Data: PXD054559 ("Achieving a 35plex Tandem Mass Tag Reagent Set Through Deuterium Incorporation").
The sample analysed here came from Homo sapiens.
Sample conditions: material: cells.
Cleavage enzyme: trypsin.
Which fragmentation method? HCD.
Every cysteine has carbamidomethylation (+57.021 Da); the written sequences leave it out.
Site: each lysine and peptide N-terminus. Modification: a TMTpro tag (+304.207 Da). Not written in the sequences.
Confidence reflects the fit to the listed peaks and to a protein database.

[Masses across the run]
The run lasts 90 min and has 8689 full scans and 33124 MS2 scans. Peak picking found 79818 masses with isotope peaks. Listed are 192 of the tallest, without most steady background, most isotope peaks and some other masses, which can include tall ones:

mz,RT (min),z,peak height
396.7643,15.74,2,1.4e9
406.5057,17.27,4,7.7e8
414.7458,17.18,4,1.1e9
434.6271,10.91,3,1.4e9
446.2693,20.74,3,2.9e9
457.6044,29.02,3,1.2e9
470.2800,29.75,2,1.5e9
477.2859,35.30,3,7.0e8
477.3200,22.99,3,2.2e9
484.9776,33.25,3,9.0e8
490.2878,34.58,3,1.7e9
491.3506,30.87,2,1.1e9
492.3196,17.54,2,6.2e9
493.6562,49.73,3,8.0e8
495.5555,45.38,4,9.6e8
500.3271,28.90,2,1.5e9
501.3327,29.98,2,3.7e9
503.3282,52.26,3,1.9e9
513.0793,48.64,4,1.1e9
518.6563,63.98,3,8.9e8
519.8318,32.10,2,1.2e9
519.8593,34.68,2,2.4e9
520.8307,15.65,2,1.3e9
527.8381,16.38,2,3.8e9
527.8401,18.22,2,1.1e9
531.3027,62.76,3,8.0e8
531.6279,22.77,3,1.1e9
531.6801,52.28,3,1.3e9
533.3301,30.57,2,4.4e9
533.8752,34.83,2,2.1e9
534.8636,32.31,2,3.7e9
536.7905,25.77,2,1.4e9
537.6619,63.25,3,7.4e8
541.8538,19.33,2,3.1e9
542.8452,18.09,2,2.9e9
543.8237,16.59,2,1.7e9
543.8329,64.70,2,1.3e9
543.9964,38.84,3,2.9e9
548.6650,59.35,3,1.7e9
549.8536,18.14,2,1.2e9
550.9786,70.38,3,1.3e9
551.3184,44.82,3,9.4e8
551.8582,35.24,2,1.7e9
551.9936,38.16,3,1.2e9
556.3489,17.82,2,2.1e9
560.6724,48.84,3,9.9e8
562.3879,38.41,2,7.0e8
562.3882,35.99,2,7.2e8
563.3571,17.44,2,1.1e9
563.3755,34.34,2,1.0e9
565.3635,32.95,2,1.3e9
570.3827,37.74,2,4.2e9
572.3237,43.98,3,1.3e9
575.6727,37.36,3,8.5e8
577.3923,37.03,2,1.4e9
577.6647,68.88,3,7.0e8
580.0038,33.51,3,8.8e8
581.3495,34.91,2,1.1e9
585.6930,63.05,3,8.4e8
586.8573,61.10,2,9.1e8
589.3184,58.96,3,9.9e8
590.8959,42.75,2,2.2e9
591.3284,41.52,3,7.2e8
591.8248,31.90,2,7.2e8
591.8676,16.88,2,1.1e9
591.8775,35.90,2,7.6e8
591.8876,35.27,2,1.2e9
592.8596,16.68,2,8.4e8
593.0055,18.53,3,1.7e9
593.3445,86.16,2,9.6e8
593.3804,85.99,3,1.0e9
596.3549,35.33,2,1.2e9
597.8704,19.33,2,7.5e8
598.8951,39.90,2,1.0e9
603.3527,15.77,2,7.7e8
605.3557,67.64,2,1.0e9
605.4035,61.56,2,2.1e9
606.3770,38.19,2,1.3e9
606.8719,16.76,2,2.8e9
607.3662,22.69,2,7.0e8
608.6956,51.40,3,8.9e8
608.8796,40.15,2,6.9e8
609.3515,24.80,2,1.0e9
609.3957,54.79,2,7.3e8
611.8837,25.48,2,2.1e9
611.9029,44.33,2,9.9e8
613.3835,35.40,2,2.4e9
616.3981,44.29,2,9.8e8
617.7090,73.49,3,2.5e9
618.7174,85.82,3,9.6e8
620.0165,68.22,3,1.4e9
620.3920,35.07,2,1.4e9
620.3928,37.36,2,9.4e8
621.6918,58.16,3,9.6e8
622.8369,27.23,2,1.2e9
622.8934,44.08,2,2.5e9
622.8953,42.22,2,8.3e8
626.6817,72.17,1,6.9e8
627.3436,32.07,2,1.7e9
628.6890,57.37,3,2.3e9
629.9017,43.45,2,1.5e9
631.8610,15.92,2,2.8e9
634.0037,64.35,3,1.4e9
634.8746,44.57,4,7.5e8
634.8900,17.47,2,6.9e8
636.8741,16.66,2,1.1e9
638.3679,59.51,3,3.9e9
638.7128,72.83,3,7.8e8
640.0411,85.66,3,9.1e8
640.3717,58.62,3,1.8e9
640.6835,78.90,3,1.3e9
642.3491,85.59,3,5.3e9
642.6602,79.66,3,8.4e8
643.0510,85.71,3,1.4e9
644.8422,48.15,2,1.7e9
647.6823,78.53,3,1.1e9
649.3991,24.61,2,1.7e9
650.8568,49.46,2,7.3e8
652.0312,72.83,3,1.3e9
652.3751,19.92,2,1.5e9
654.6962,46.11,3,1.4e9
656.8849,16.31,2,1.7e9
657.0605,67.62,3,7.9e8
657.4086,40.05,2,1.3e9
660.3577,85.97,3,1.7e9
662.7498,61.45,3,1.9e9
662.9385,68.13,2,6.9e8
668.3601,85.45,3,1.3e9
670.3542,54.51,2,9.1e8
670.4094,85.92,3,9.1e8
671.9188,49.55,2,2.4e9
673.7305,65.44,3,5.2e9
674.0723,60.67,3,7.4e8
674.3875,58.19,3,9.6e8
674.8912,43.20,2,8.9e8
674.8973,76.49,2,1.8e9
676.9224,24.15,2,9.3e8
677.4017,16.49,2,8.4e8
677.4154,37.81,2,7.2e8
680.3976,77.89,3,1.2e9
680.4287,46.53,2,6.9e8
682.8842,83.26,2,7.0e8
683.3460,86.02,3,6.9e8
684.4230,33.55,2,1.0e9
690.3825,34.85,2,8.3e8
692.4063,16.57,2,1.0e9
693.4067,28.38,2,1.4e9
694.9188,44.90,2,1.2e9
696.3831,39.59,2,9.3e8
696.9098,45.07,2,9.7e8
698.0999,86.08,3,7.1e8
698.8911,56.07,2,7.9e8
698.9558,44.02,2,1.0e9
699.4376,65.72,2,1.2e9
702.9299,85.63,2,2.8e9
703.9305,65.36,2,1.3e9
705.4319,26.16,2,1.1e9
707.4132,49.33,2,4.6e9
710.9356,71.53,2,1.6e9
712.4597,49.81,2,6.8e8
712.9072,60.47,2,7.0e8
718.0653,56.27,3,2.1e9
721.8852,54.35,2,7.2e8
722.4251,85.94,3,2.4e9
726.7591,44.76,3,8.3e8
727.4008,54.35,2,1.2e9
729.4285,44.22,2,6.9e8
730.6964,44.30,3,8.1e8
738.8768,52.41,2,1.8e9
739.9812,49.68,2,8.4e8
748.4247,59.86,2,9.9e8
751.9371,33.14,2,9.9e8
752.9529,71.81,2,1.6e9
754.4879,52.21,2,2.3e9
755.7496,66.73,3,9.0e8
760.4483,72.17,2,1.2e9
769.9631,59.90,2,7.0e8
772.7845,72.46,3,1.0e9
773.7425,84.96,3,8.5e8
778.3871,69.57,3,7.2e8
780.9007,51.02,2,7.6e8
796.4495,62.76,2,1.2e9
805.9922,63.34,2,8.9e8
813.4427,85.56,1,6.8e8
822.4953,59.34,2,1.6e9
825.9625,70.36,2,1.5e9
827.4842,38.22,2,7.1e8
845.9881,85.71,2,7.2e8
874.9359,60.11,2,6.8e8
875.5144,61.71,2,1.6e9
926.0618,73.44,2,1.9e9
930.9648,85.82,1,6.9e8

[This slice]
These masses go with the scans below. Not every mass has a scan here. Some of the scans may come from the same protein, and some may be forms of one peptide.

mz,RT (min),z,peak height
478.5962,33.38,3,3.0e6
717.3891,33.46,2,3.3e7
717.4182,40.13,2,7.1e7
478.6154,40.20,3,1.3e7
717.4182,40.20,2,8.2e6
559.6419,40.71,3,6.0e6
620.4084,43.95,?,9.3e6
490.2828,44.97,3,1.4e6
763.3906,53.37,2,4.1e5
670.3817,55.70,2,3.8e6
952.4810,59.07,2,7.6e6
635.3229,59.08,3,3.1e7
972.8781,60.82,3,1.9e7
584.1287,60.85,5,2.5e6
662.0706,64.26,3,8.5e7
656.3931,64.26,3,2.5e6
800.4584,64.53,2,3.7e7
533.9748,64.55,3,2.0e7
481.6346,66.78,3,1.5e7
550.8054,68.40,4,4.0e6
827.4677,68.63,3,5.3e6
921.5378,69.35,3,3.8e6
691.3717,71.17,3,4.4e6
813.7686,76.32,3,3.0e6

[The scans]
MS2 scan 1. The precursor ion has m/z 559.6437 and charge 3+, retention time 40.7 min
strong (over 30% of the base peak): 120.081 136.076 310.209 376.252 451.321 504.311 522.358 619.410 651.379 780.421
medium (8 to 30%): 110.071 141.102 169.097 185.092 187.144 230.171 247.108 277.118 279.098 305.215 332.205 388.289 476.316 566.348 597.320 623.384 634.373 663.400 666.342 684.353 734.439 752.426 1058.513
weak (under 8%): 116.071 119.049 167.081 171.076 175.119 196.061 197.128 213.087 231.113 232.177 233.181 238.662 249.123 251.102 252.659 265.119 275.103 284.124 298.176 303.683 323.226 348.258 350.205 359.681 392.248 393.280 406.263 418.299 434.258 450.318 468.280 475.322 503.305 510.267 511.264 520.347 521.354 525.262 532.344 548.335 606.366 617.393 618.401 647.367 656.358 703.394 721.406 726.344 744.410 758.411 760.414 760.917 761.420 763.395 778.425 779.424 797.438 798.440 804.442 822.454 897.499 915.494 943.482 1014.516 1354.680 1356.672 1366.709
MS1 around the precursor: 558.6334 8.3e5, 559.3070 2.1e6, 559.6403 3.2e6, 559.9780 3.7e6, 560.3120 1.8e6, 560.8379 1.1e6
Rank 1: AQFEYDPAK (confidence 0.99)
Protein: Peripheral plasma membrane protein CASK (CASK, O14936)
Identified fragments: y1 451.321, y2 522.358, y3 619.410, y3^2 310.209, y4 734.439, y5 897.499, b1 376.252, b2 504.311, b3 651.379, b4 780.421, b5 943.482, b6 1058.513, b4-NH3 763.395, a1 348.258, a2 476.316, a3 623.384, a4 752.426, a5 915.494, internal PA-CO 141.102, internal PA 169.097, internal DP-CO 185.092, internal DP 213.087, internal FE-CO 249.123, internal YD-CO 251.102, internal FE 277.118, internal YD 279.098, internal DPA 284.124, immonium F 120.081, immonium Y 136.076, tag ion 305.215

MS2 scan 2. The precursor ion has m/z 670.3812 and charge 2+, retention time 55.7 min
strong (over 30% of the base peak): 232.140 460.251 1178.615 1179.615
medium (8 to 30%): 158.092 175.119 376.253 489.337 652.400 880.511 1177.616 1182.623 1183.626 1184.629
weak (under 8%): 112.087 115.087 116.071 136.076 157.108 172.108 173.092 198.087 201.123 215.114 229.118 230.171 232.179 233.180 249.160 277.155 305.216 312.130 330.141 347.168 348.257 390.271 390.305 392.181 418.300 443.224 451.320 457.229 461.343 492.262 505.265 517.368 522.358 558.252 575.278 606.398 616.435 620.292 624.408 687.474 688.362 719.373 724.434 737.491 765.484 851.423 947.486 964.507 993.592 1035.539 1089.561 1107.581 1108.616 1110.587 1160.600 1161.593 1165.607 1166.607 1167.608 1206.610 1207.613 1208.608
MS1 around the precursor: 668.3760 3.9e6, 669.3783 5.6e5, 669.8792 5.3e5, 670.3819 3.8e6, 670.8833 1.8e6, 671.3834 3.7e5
Rank 1: AIYLDIDGR (confidence 0.99)
Protein: High affinity cGMP-specific 3',5'-cyclic phosphodiesterase 9A (PDE9A, O76083)
Identified fragments: y1 175.119, y2 232.140, y3 347.168, y4 460.251, y5 575.278, y6 688.362, y7 851.423, y8 964.507, b1 376.253, b2 489.337, b3 652.400, b4 765.484, b5 880.511, b6 993.592, b7 1108.616, y1-H2O 157.108, y1-NH3 158.092, y2-NH3 215.114, y3-NH3 330.141, y4-NH3 443.224, y5-NH3 558.252, y8-NH3 947.486, a1 348.257, a2 461.343, a3 624.408, a4 737.491, internal LD-CO 201.123, internal LD 229.118, internal IY-CO 249.160, internal IY 277.155, internal YLD 392.181, internal LDID 457.229, internal IYLD 505.265, immonium R-NH3 112.087, immonium Y 136.076, tag ion 305.216

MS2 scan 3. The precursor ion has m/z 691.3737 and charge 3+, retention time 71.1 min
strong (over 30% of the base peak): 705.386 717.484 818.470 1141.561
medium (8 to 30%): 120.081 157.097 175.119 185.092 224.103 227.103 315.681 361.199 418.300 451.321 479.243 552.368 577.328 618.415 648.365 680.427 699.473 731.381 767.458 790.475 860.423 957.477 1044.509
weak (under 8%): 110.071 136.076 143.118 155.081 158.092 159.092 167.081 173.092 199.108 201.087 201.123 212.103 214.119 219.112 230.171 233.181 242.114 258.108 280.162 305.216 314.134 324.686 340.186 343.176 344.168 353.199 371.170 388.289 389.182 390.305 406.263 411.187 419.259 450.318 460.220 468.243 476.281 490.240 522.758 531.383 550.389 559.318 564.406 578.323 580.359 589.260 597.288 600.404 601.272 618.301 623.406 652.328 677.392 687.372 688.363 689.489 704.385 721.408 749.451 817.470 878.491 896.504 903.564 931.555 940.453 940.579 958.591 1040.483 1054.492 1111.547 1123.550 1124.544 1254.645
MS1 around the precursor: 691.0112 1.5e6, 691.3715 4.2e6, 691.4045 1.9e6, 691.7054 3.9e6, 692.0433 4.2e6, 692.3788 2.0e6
Rank 1: NGTAGLIPSPELQEWR (confidence 0.99)
Protein: Peripheral plasma membrane protein CASK (CASK, O14936)
Identified fragments: y1 175.119, y2 361.199, y3 490.240, y4 618.301, y5 731.381, y6 860.423, y7 957.477, y7^2 479.243, y8 1044.509, y8^2 522.758, y9 1141.561, y10 1254.645, b1 419.259, b2 476.281, b3 577.328, b4 648.365, b5 705.386, b6 818.470, b7 931.555, y1-NH3 158.092, y2-NH3 344.168, y4-NH3 601.272, y7-NH3 940.453, y9-H2O 1123.550, y9-NH3 1124.544, b3-H2O 559.318, b5-H2O 687.372, b5-NH3 688.363, a5 677.392, a6 790.475, a7 903.564, internal TA-H2O 155.081, internal PS-CO 157.097, internal PS-H2O 167.081, internal TA 173.092, internal PS 185.092, internal PE-CO 199.108, internal PE 227.103, internal QE 258.108, internal SPE 314.134, internal PEL 340.186, internal PSPE 411.187, internal PELQ 468.243, internal PELQE 597.288, internal PSPELQ 652.328, immonium W 159.092, tag ion 305.216

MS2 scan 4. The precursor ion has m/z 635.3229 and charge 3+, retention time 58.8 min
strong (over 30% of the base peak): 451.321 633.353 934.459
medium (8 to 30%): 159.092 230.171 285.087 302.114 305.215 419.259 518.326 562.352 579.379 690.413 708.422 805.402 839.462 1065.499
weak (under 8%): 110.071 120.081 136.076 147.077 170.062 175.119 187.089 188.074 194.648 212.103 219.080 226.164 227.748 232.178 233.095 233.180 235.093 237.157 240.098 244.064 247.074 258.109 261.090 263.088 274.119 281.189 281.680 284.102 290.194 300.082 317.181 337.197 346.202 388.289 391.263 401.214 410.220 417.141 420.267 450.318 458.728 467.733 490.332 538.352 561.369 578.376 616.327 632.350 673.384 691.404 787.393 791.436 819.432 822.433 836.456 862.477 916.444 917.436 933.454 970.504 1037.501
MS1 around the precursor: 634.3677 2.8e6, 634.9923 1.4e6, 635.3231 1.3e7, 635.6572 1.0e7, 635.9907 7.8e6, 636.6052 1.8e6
Rank 1: NVDWDMMEQK (confidence 0.99)
Protein: Protein kinase C iota type (PRKCI, P41743)
Identified fragments: y1 451.321, y1^2 226.164, y2 579.379, y2^2 290.194, y3 708.422, y4 839.462, y5 970.504, b1 419.259, b2 518.326, b3 633.353, b4 819.432, b5 934.459, b6 1065.499, y2-H2O 561.369, y2-NH3 562.352, y2-NH3^2 281.680, y3-H2O 690.413, y3-NH3^2 346.202, y4-NH3 822.433, b3-NH3 616.327, b5-H2O 916.444, b5-NH3 917.436, a1 391.263, a2 490.332, a4 791.436, a6 1037.501, internal DM-CO 219.080, internal ME-CO 233.095, internal MM-CO 235.093, internal EQ-H2O 240.098, internal DM 247.074, internal EQ 258.109, internal ME 261.090, internal MM 263.088, internal DW-CO 274.119, internal DW 302.114, internal DWD 417.141, immonium W 159.092, tag ion 305.215

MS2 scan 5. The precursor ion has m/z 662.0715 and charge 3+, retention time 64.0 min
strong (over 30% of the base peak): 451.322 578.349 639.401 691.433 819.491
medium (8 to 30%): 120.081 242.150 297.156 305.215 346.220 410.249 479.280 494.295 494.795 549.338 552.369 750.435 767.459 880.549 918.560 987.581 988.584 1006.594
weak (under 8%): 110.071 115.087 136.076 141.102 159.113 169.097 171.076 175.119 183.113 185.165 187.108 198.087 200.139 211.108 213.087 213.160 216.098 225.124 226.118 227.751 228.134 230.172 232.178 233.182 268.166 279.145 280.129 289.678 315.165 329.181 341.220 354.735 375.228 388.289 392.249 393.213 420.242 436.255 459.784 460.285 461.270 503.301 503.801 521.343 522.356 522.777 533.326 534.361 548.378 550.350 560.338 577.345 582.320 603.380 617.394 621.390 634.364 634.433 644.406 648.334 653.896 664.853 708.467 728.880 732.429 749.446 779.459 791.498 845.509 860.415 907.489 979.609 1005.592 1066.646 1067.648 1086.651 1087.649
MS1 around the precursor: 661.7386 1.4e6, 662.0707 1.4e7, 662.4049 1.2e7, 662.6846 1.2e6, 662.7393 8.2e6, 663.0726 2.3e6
Rank 1: SSVLQVSVLQSTK (confidence 0.99)
Protein: 2',5'-phosphodiesterase 12 (PDE12, Q6L8Q7)
Identified fragments: y1 451.322, y2 552.369, y3 639.401, y4 767.459, y5 880.549, y6 979.609, y7 1066.646, b1 392.249, b2 479.280, b3 578.349, b4 691.433, b5 819.491, b6 918.560, b7 1005.592, y2-H2O 534.361, y3-H2O 621.390, y4-H2O 749.446, y4-NH3 750.435, y4-H2O^2 375.228, b2-H2O 461.270, b3-H2O 560.338, b7-H2O 987.581, b8-H2O 1086.651, a3 550.350, a5 791.498, internal SV-CO 159.113, internal SV-H2O 169.097, internal VL-CO 185.165, internal SV 187.108, internal QS-H2O 198.087, internal QV-CO 200.139, internal VL 213.160, internal QS 216.098, internal QV 228.134, internal LQ 242.150, internal QVS-H2O 297.156, internal QVS 315.165, internal LQS 329.181, internal VLQ 341.220, tag ion 305.215, b7-H2O 13C 988.584, b7 13C 1006.594, y7 13C 1067.648, b8-H2O 13C 1087.649

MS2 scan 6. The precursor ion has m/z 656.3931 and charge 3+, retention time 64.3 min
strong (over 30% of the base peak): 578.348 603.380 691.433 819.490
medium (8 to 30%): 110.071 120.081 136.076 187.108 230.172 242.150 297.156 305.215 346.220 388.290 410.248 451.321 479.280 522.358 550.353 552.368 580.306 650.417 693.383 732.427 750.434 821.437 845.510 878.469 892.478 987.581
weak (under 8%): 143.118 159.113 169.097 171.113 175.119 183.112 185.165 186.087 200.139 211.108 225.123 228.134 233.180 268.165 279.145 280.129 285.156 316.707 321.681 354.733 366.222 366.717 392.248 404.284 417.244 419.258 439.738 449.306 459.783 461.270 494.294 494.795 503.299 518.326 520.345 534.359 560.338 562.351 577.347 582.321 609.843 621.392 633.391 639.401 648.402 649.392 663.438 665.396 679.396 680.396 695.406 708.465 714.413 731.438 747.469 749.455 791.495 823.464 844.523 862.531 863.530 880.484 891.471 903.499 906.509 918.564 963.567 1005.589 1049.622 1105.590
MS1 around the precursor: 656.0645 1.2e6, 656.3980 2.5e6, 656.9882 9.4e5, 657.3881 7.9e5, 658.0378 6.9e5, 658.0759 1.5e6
Compared with scan 5, the neutral mass is about 17.04 Da lighter. Recurring here: that scan's b3, b4, b5, b6, b7, y1, y2 and y3. Shifted by that mass: that scan's y4 to 750.434, y7 to 1049.622.
Rank 1: SSVLQVSVLQ[Ammonia-loss]STK (confidence 0.75)
Protein: 2',5'-phosphodiesterase 12 (PDE12, Q6L8Q7), if the peptide is right
Identified fragments: y1 451.321, y2 552.368, y3 639.401, y4 750.434, y7 1049.622, b1 392.248, b2 479.280, b3 578.348, b4 691.433, b5 819.490, b6 918.564, b7 1005.589, y2-H2O 534.359, y3-H2O 621.392, y4-H2O 732.427, y4-H2O^2 366.717, y5-H2O 845.510, b2-H2O 461.270, b3-H2O 560.338, b7-H2O 987.581, a3 550.353, a4 663.438, a5 791.495, internal SV-CO 159.113, internal SV-H2O 169.097, internal SV 187.108, internal QV-CO 200.139, internal LQ[Ammonia-loss] 225.123, internal QV 228.134, internal LQ 242.150, tag ion 305.215

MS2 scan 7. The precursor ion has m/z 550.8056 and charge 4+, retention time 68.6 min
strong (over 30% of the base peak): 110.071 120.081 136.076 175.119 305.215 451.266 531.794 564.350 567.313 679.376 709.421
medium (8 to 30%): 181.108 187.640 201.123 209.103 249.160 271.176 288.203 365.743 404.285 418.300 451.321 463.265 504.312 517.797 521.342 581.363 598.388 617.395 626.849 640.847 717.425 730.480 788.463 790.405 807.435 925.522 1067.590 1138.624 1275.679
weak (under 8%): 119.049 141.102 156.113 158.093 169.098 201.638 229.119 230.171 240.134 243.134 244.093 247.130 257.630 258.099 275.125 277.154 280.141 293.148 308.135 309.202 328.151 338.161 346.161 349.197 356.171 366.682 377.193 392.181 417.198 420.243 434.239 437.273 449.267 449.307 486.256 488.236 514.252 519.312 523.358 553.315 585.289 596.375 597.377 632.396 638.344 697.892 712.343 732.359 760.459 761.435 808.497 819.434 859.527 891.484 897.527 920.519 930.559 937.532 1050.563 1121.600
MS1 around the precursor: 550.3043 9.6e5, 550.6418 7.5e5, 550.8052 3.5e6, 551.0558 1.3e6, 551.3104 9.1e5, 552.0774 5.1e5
Rank 1: PFPAAHHAFLQDLYLR (confidence 0.99)
Protein: Homeobox protein SIX5 (SIX5, Q8N196)
Identified fragments: y1 175.119, y2 288.203, y3 451.266, y4 564.350, y5 679.376, y6 807.435, y7 920.519, y8 1067.590, y9 1138.624, y10 1275.679, y10^2 638.344, b4 717.425, b5 788.463, b6 925.522, b6^2 463.265, b7^2 531.794, b8^2 567.313, b9^2 640.847, y1-NH3 158.093, y2-NH3 271.176, y3-NH3 434.239, y6-NH3 790.405, y8-NH3 1050.563, y9-NH3 1121.600, a2 521.342, a6 897.527, internal PA-CO 141.102, internal PA 169.098, internal AH-CO 181.108, internal DL-CO 201.123, internal AH 209.103, internal DL 229.119, internal PAA 240.134, internal QD 244.093, internal HH-CO 247.130, internal LY-CO 249.160, internal HH 275.125, internal LY 277.154, internal AAH 280.141, internal AHH 346.161, internal HAF 356.171, internal PAAH 377.193, internal DLY 392.181, internal AAHH 417.198, internal PAAHH 514.252, internal PAAHHA 585.289, immonium H 110.071, immonium F 120.081, immonium Y 136.076, tag ion 305.215

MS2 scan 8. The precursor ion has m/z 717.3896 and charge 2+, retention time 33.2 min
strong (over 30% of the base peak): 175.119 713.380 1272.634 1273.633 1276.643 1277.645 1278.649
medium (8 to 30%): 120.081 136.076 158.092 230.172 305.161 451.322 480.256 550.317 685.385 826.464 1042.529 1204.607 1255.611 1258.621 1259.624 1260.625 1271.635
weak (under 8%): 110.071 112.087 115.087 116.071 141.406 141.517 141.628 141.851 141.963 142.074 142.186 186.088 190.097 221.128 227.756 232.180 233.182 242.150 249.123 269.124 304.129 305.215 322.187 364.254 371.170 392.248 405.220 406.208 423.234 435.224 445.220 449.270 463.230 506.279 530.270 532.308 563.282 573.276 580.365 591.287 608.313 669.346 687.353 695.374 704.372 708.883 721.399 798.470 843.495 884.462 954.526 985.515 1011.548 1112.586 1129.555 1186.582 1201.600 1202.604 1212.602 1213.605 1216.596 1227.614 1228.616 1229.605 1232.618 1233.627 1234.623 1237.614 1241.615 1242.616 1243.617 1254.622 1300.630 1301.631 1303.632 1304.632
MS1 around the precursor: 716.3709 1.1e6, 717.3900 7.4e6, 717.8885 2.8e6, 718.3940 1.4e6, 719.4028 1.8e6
Rank 1: SGTYLQGTFR (confidence 0.99)
Protein: Exosome complex exonuclease RRP44 (DIS3, Q9Y2L1)
Identified fragments: y1 175.119, y2 322.187, y3 423.234, y4 480.256, y5 608.313, y6 721.399, y7 884.462, y8 985.515, y9 1042.529, b1 392.248, b2 449.270, b3 550.317, b4 713.380, b5 826.464, b6 954.526, b7 1011.548, b8 1112.586, y1-NH3 158.092, y2-NH3 305.161, y3-H2O 405.220, y3-NH3 406.208, y4-NH3 463.230, y5-NH3 591.287, y6-NH3 704.372, b3-H2O 532.308, b4-H2O 695.374, a1 364.254, a4 685.385, a5 798.470, prec-NH3^2 708.883, internal GTYL 435.224, immonium R-NH3 112.087, immonium F 120.081, immonium Y 136.076, tag ion 305.215

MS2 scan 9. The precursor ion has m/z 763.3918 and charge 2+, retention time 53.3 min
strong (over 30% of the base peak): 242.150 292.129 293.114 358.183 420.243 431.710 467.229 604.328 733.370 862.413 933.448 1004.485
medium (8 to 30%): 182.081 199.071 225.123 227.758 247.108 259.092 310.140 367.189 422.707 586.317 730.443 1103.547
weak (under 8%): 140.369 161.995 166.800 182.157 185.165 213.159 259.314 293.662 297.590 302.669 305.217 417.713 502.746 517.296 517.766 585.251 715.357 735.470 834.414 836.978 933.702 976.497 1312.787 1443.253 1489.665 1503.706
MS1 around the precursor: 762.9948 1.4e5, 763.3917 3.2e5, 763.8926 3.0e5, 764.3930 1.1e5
Rank 1: DPSEEAAVLQY (confidence 0.99)
Protein: Arginyl-tRNA--protein transferase 1 (ATE1, O95260)
Identified fragments: y1 182.081, y2 310.140, b1 420.243, b2 517.296, b3 604.328, b4 733.370, b5 862.413, b6 933.448, b7 1004.485, b8 1103.547, y2-H2O 292.129, y2-NH3 293.114, b3-H2O 586.317, b4-H2O 715.357, a5 834.414, a7 976.497, internal VL-CO 185.165, internal VL 213.159, internal LQ 242.150, internal EE 259.092, internal PSEEAA 585.251, tag ion 305.217

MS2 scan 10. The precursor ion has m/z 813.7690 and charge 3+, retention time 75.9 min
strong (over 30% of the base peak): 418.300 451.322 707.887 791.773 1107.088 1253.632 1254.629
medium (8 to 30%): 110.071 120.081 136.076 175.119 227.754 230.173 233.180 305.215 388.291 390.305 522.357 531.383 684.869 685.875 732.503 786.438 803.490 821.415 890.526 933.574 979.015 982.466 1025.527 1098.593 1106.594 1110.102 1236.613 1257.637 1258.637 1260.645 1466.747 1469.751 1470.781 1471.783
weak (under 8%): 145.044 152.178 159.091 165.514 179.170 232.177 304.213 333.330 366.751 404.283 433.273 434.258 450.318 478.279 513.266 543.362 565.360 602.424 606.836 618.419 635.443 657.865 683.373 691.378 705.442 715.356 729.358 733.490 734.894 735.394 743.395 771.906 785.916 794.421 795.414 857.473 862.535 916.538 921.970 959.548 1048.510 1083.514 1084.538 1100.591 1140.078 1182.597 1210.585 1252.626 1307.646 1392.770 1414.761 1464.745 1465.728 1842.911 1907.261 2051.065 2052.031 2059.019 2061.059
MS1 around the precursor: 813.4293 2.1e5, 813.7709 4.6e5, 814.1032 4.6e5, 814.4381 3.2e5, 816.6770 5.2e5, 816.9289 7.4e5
Rank 1: no confident match

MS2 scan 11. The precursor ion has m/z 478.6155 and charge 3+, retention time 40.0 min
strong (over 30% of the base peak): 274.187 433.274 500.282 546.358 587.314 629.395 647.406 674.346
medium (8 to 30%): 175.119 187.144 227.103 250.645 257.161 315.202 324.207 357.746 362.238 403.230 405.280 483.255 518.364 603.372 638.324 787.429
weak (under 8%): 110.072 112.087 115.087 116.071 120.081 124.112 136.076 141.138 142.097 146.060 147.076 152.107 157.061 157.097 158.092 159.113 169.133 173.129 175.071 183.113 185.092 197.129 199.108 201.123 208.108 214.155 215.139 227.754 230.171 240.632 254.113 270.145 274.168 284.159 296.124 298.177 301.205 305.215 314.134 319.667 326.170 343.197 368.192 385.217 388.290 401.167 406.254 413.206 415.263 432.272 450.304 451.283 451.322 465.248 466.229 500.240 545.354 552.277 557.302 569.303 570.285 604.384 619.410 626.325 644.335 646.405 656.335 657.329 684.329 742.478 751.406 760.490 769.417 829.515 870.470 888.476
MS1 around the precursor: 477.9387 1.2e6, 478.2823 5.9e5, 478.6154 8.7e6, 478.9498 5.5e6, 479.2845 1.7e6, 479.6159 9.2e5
Rank 1: GALTLSSPEVR (confidence 0.99)
Protein: Exosome complex exonuclease RRP44 (DIS3, Q9Y2L1)
Identified fragments: y1 175.119, y2 274.187, y3 403.230, y4 500.282, y4^2 250.645, y5 587.314, y6 674.346, y7 787.429, y8 888.476, b1 362.238, b2 433.274, b3 546.358, b4 647.406, b5 760.490, y1-NH3 158.092, y2-NH3 257.161, y3-H2O 385.217, y4-NH3 483.255, y5-H2O 569.303, y5-NH3 570.285, y6-H2O 656.335, y6-NH3 657.329, y7-H2O 769.417, y8-H2O 870.470, b2-H2O 415.263, b4-H2O 629.395, b5-H2O 742.478, b6-H2O 829.515, a2 405.280, a3 518.364, a4 619.410, internal SS-CO 147.076, internal SS-H2O 157.061, internal SP-CO 157.097, internal LS-CO 173.129, internal SS 175.071, internal LS-H2O 183.113, internal SP 185.092, internal LT-CO 187.144, internal LT-H2O 197.129, internal PE-CO 199.108, internal LS 201.123, internal LT 215.139, internal PE 227.103, internal SPE-H2O 296.124, internal SPE 314.134, internal PEV 326.170, internal SSPE 401.167, internal SPEV 413.206, immonium R-NH3 112.087, tag ion 305.215

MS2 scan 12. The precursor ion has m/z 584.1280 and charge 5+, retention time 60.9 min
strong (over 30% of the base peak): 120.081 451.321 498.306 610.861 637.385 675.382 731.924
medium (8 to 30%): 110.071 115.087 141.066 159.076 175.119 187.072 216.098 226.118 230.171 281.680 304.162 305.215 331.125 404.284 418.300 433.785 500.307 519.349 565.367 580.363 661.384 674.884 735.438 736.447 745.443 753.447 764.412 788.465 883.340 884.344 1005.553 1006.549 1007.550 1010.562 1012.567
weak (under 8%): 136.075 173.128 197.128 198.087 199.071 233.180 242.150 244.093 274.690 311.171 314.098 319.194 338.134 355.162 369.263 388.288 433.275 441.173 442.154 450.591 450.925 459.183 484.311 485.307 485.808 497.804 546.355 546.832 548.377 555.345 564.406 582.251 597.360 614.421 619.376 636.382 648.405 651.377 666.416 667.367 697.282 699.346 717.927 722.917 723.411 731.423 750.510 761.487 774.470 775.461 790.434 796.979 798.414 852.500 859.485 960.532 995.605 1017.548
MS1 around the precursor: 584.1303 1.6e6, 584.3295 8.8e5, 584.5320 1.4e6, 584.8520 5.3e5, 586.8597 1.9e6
Rank 1: KEEPQELLQSQDFVGEK (confidence 0.99)
Protein: Arginyl-tRNA--protein transferase 1 (ATE1, O95260)
Identified fragments: y1 451.321, y2 580.363, y3 637.385, y3^2 319.194, y4 736.447, b1^2 369.263, b2^2 433.785, b3 995.605, b3^2 498.306, b4^2 546.832, b5^2 610.861, b6^2 675.382, b7^2 731.924, b8^2 788.465, b9^2 852.500, b12^2 1017.548, y2-H2O^2 281.680, y3-H2O 619.376, b7-H2O^2 722.917, b7-NH3^2 723.411, internal GE-CO 159.076, internal GE 187.072, internal QS-H2O 198.087, internal QS 216.098, internal PQ 226.118, internal LQ 242.150, internal QD 244.093, internal SQD 331.125, internal EPQ 355.162, internal QSQD 459.183, immonium F 120.081, tag ion 305.215

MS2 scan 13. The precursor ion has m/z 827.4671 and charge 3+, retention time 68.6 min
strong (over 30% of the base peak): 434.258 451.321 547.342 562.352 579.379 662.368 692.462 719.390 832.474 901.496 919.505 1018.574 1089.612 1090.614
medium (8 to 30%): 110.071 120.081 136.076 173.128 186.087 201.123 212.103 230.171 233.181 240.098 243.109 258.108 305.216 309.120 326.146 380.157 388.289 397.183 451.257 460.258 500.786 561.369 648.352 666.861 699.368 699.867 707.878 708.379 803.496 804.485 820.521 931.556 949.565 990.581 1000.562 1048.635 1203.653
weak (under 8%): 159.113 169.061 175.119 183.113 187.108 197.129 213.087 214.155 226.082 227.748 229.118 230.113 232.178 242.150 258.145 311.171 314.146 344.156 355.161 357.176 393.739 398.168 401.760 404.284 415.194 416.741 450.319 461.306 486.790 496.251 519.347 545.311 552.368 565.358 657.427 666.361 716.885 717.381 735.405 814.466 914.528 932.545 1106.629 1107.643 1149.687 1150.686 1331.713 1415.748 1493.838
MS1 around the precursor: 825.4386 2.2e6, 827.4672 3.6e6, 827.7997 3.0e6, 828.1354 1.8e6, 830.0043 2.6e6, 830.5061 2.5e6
Rank 1: EIN[Deamidated]GISVANQTVEQLQK (confidence 0.99)
Protein: Peripheral plasma membrane protein CASK (CASK, O14936)
Identified fragments: y1 451.321, y2 579.379, y3 692.462, y4 820.521, y5 949.565, y6 1048.635, y7 1149.687, b1 434.258, b2 547.342, b3 662.368, b4 719.390, b5 832.474, b6 919.505, b7 1018.574, b8 1089.612, b9 1203.653, b10 1331.713, y2-H2O 561.369, y2-NH3 562.352, y4-NH3 803.496, y5-H2O 931.556, y5-NH3 932.545, b5-H2O 814.466, b6-H2O 901.496, b7-H2O 1000.562, a2 519.347, a5 804.485, a7 990.581, internal SV-CO 159.113, internal IS-CO 173.128, internal IS-H2O 183.113, internal AN 186.087, internal SV 187.108, internal IS 201.123, internal QT-H2O 212.103, internal QL-CO 214.155, internal IN[Deamidated] 229.118, internal QT 230.113, internal EQ-H2O 240.098, internal QL 242.150, internal NQ 243.109, internal EQ 258.108, internal GIS 258.145, internal ANQ 314.146, internal NQT-H2O 326.146, internal NQT 344.156, internal VEQ 357.176, internal ANQT 415.194, tag ion 305.216, b8 13C 1090.614, y7 13C 1150.686

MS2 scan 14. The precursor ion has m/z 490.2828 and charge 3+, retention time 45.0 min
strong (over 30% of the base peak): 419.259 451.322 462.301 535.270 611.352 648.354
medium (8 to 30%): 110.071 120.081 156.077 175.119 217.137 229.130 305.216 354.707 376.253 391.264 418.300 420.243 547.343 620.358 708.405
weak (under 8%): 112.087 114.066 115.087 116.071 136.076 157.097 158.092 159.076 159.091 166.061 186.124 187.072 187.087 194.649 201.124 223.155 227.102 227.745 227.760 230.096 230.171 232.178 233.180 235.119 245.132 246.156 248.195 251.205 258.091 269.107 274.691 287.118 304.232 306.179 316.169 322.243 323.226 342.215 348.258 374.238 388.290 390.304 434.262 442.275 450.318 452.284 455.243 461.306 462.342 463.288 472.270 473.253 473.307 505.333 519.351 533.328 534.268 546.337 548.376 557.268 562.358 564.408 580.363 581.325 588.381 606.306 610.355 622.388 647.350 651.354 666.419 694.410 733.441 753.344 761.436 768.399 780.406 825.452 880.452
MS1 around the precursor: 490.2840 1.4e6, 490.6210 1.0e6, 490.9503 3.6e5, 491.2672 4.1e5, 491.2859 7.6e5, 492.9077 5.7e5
Rank 1: DDLIPCK (confidence 0.65)
Protein: Peripheral plasma membrane protein CASK (CASK, O14936), if the peptide is right
Identified fragments: y1 451.322, y2 611.352, y2^2 306.179, y3 708.405, y3^2 354.707, b1 420.243, b2 535.270, b3 648.354, b4 761.436, a3 620.358, a4 733.441, tag ion 305.216

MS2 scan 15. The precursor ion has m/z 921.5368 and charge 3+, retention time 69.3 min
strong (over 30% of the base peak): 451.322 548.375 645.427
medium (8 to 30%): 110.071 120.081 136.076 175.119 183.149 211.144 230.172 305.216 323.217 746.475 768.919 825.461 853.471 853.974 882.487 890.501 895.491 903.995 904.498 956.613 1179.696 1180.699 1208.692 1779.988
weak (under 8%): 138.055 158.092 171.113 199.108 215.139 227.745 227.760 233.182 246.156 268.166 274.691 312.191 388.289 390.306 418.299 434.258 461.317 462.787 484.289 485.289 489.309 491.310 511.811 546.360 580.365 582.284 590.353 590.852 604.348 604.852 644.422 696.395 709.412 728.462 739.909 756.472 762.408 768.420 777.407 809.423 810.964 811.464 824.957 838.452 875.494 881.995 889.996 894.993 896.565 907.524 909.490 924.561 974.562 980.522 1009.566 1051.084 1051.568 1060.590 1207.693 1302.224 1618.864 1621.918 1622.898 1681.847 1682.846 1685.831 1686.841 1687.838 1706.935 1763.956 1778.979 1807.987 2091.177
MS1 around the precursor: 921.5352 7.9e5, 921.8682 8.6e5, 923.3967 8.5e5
Rank 1: RPPTPAPWPSSGLGTPLTPPK (confidence 0.99)
Protein: SH3KBP1-binding protein 1 (SHKBP1, Q8TBC3)
Identified fragments: y1 451.322, y2 548.375, y2^2 274.691, y3 645.427, y3^2 323.217, y4 746.475, y6 956.613, b1 461.317, b4 756.472, b6 924.561, b6^2 462.787, b8 1207.693, b8^2 604.348, b10^2 696.395, b11^2 739.909, b12^2 768.420, b13^2 824.957, b14^2 853.471, b15^2 903.995, y4-H2O 728.462, b15-H2O^2 894.993, b15-NH3^2 895.491, b18-NH3^2 1051.084, a6 896.565, a8 1179.696, internal GL 171.113, internal PL-CO 183.149, internal PT 199.108, internal PL 211.144, internal LT 215.139, internal TPL 312.191, tag ion 305.216, b13^2 13C 825.461, b14^2 13C 853.974, a8 13C 1180.699, b8 13C 1208.692

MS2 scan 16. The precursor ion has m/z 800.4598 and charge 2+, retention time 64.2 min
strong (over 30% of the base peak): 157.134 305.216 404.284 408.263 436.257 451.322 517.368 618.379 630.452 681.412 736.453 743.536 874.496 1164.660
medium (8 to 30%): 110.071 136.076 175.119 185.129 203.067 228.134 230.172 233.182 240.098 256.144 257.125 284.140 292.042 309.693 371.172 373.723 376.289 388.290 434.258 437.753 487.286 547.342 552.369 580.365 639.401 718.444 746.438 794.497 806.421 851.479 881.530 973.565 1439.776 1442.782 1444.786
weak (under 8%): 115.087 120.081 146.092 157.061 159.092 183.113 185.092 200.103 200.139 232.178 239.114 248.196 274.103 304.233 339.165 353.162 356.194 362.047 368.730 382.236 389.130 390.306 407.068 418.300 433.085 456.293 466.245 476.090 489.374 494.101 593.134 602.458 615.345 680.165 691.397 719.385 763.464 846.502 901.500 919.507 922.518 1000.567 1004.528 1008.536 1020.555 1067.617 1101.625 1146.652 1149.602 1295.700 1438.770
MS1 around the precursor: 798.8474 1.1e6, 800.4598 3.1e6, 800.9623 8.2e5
Rank 1: MPWSITEK (confidence 0.99)
Protein: Exosome complex exonuclease RRP44 (DIS3, Q9Y2L1)
Identified fragments: y1 451.322, y2 580.365, y3 681.412, y4 794.497, y5 881.530, y6 1067.617, y7 1164.660, b1 436.257, b3 719.385, b4 806.421, b5 919.507, b6 1020.555, b7 1149.602, y7-H2O 1146.652, b5-H2O 901.500, a1 408.263, a3 691.397, internal PWS-H2O 353.162, internal PWS 371.172, immonium W 159.092, tag ion 305.216

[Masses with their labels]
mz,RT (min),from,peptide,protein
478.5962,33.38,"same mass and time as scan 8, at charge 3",SGTYLQGTFR,DIS3
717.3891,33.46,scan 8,SGTYLQGTFR,DIS3
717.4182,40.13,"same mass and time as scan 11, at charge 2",GALTLSSPEVR,DIS3
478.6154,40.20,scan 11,GALTLSSPEVR,DIS3
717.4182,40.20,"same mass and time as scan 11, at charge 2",GALTLSSPEVR,DIS3
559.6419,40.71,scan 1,AQFEYDPAK,CASK
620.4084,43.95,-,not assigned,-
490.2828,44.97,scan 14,DDLIPCK (uncertain),"CASK, if the peptide is right"
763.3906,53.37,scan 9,DPSEEAAVLQY,ATE1
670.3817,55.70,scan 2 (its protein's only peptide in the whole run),AIYLDIDGR,PDE9A (rests on one peptide)
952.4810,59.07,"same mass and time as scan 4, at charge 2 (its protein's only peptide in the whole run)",NVDWDMMEQK,PRKCI (rests on one peptide)
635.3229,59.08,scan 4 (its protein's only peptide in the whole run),NVDWDMMEQK,PRKCI (rests on one peptide)
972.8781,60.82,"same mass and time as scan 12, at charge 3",KEEPQELLQSQDFVGEK,ATE1
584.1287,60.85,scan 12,KEEPQELLQSQDFVGEK,ATE1
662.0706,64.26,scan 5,SSVLQVSVLQSTK,PDE12
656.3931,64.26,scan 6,SSVLQVSVLQ[Ammonia-loss]STK (uncertain),"PDE12, if the peptide is right"
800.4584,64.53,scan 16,MPWSITEK,DIS3
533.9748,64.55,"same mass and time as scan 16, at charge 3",MPWSITEK,DIS3
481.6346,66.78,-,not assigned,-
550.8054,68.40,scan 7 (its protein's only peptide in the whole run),PFPAAHHAFLQDLYLR,SIX5 (rests on one peptide)
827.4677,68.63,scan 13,EIN[Deamidated]GISVANQTVEQLQK,CASK
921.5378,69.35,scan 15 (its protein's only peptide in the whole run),RPPTPAPWPSSGLGTPLTPPK,SHKBP1 (rests on one peptide)
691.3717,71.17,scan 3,NGTAGLIPSPELQEWR,CASK
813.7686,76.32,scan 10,not assigned,-

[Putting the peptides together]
- Scans 1, 3 and 13: 3 peptides of Peripheral plasma membrane protein CASK (CASK, O14936). These scans cover residues 538-554, 619-627 and 666-681 of its 926 residues. Scan 14 may belong here too.
- Scans 8, 11 and 16: 3 peptides of Exosome complex exonuclease RRP44 (DIS3, Q9Y2L1). These scans cover residues 243-252, 455-462 and 628-638 of its 958 residues.
- Scans 9 and 12: 2 peptides of Arginyl-tRNA--protein transferase 1 (ATE1, O95260). These scans cover residues 160-176 and 491-501 of its 518 residues.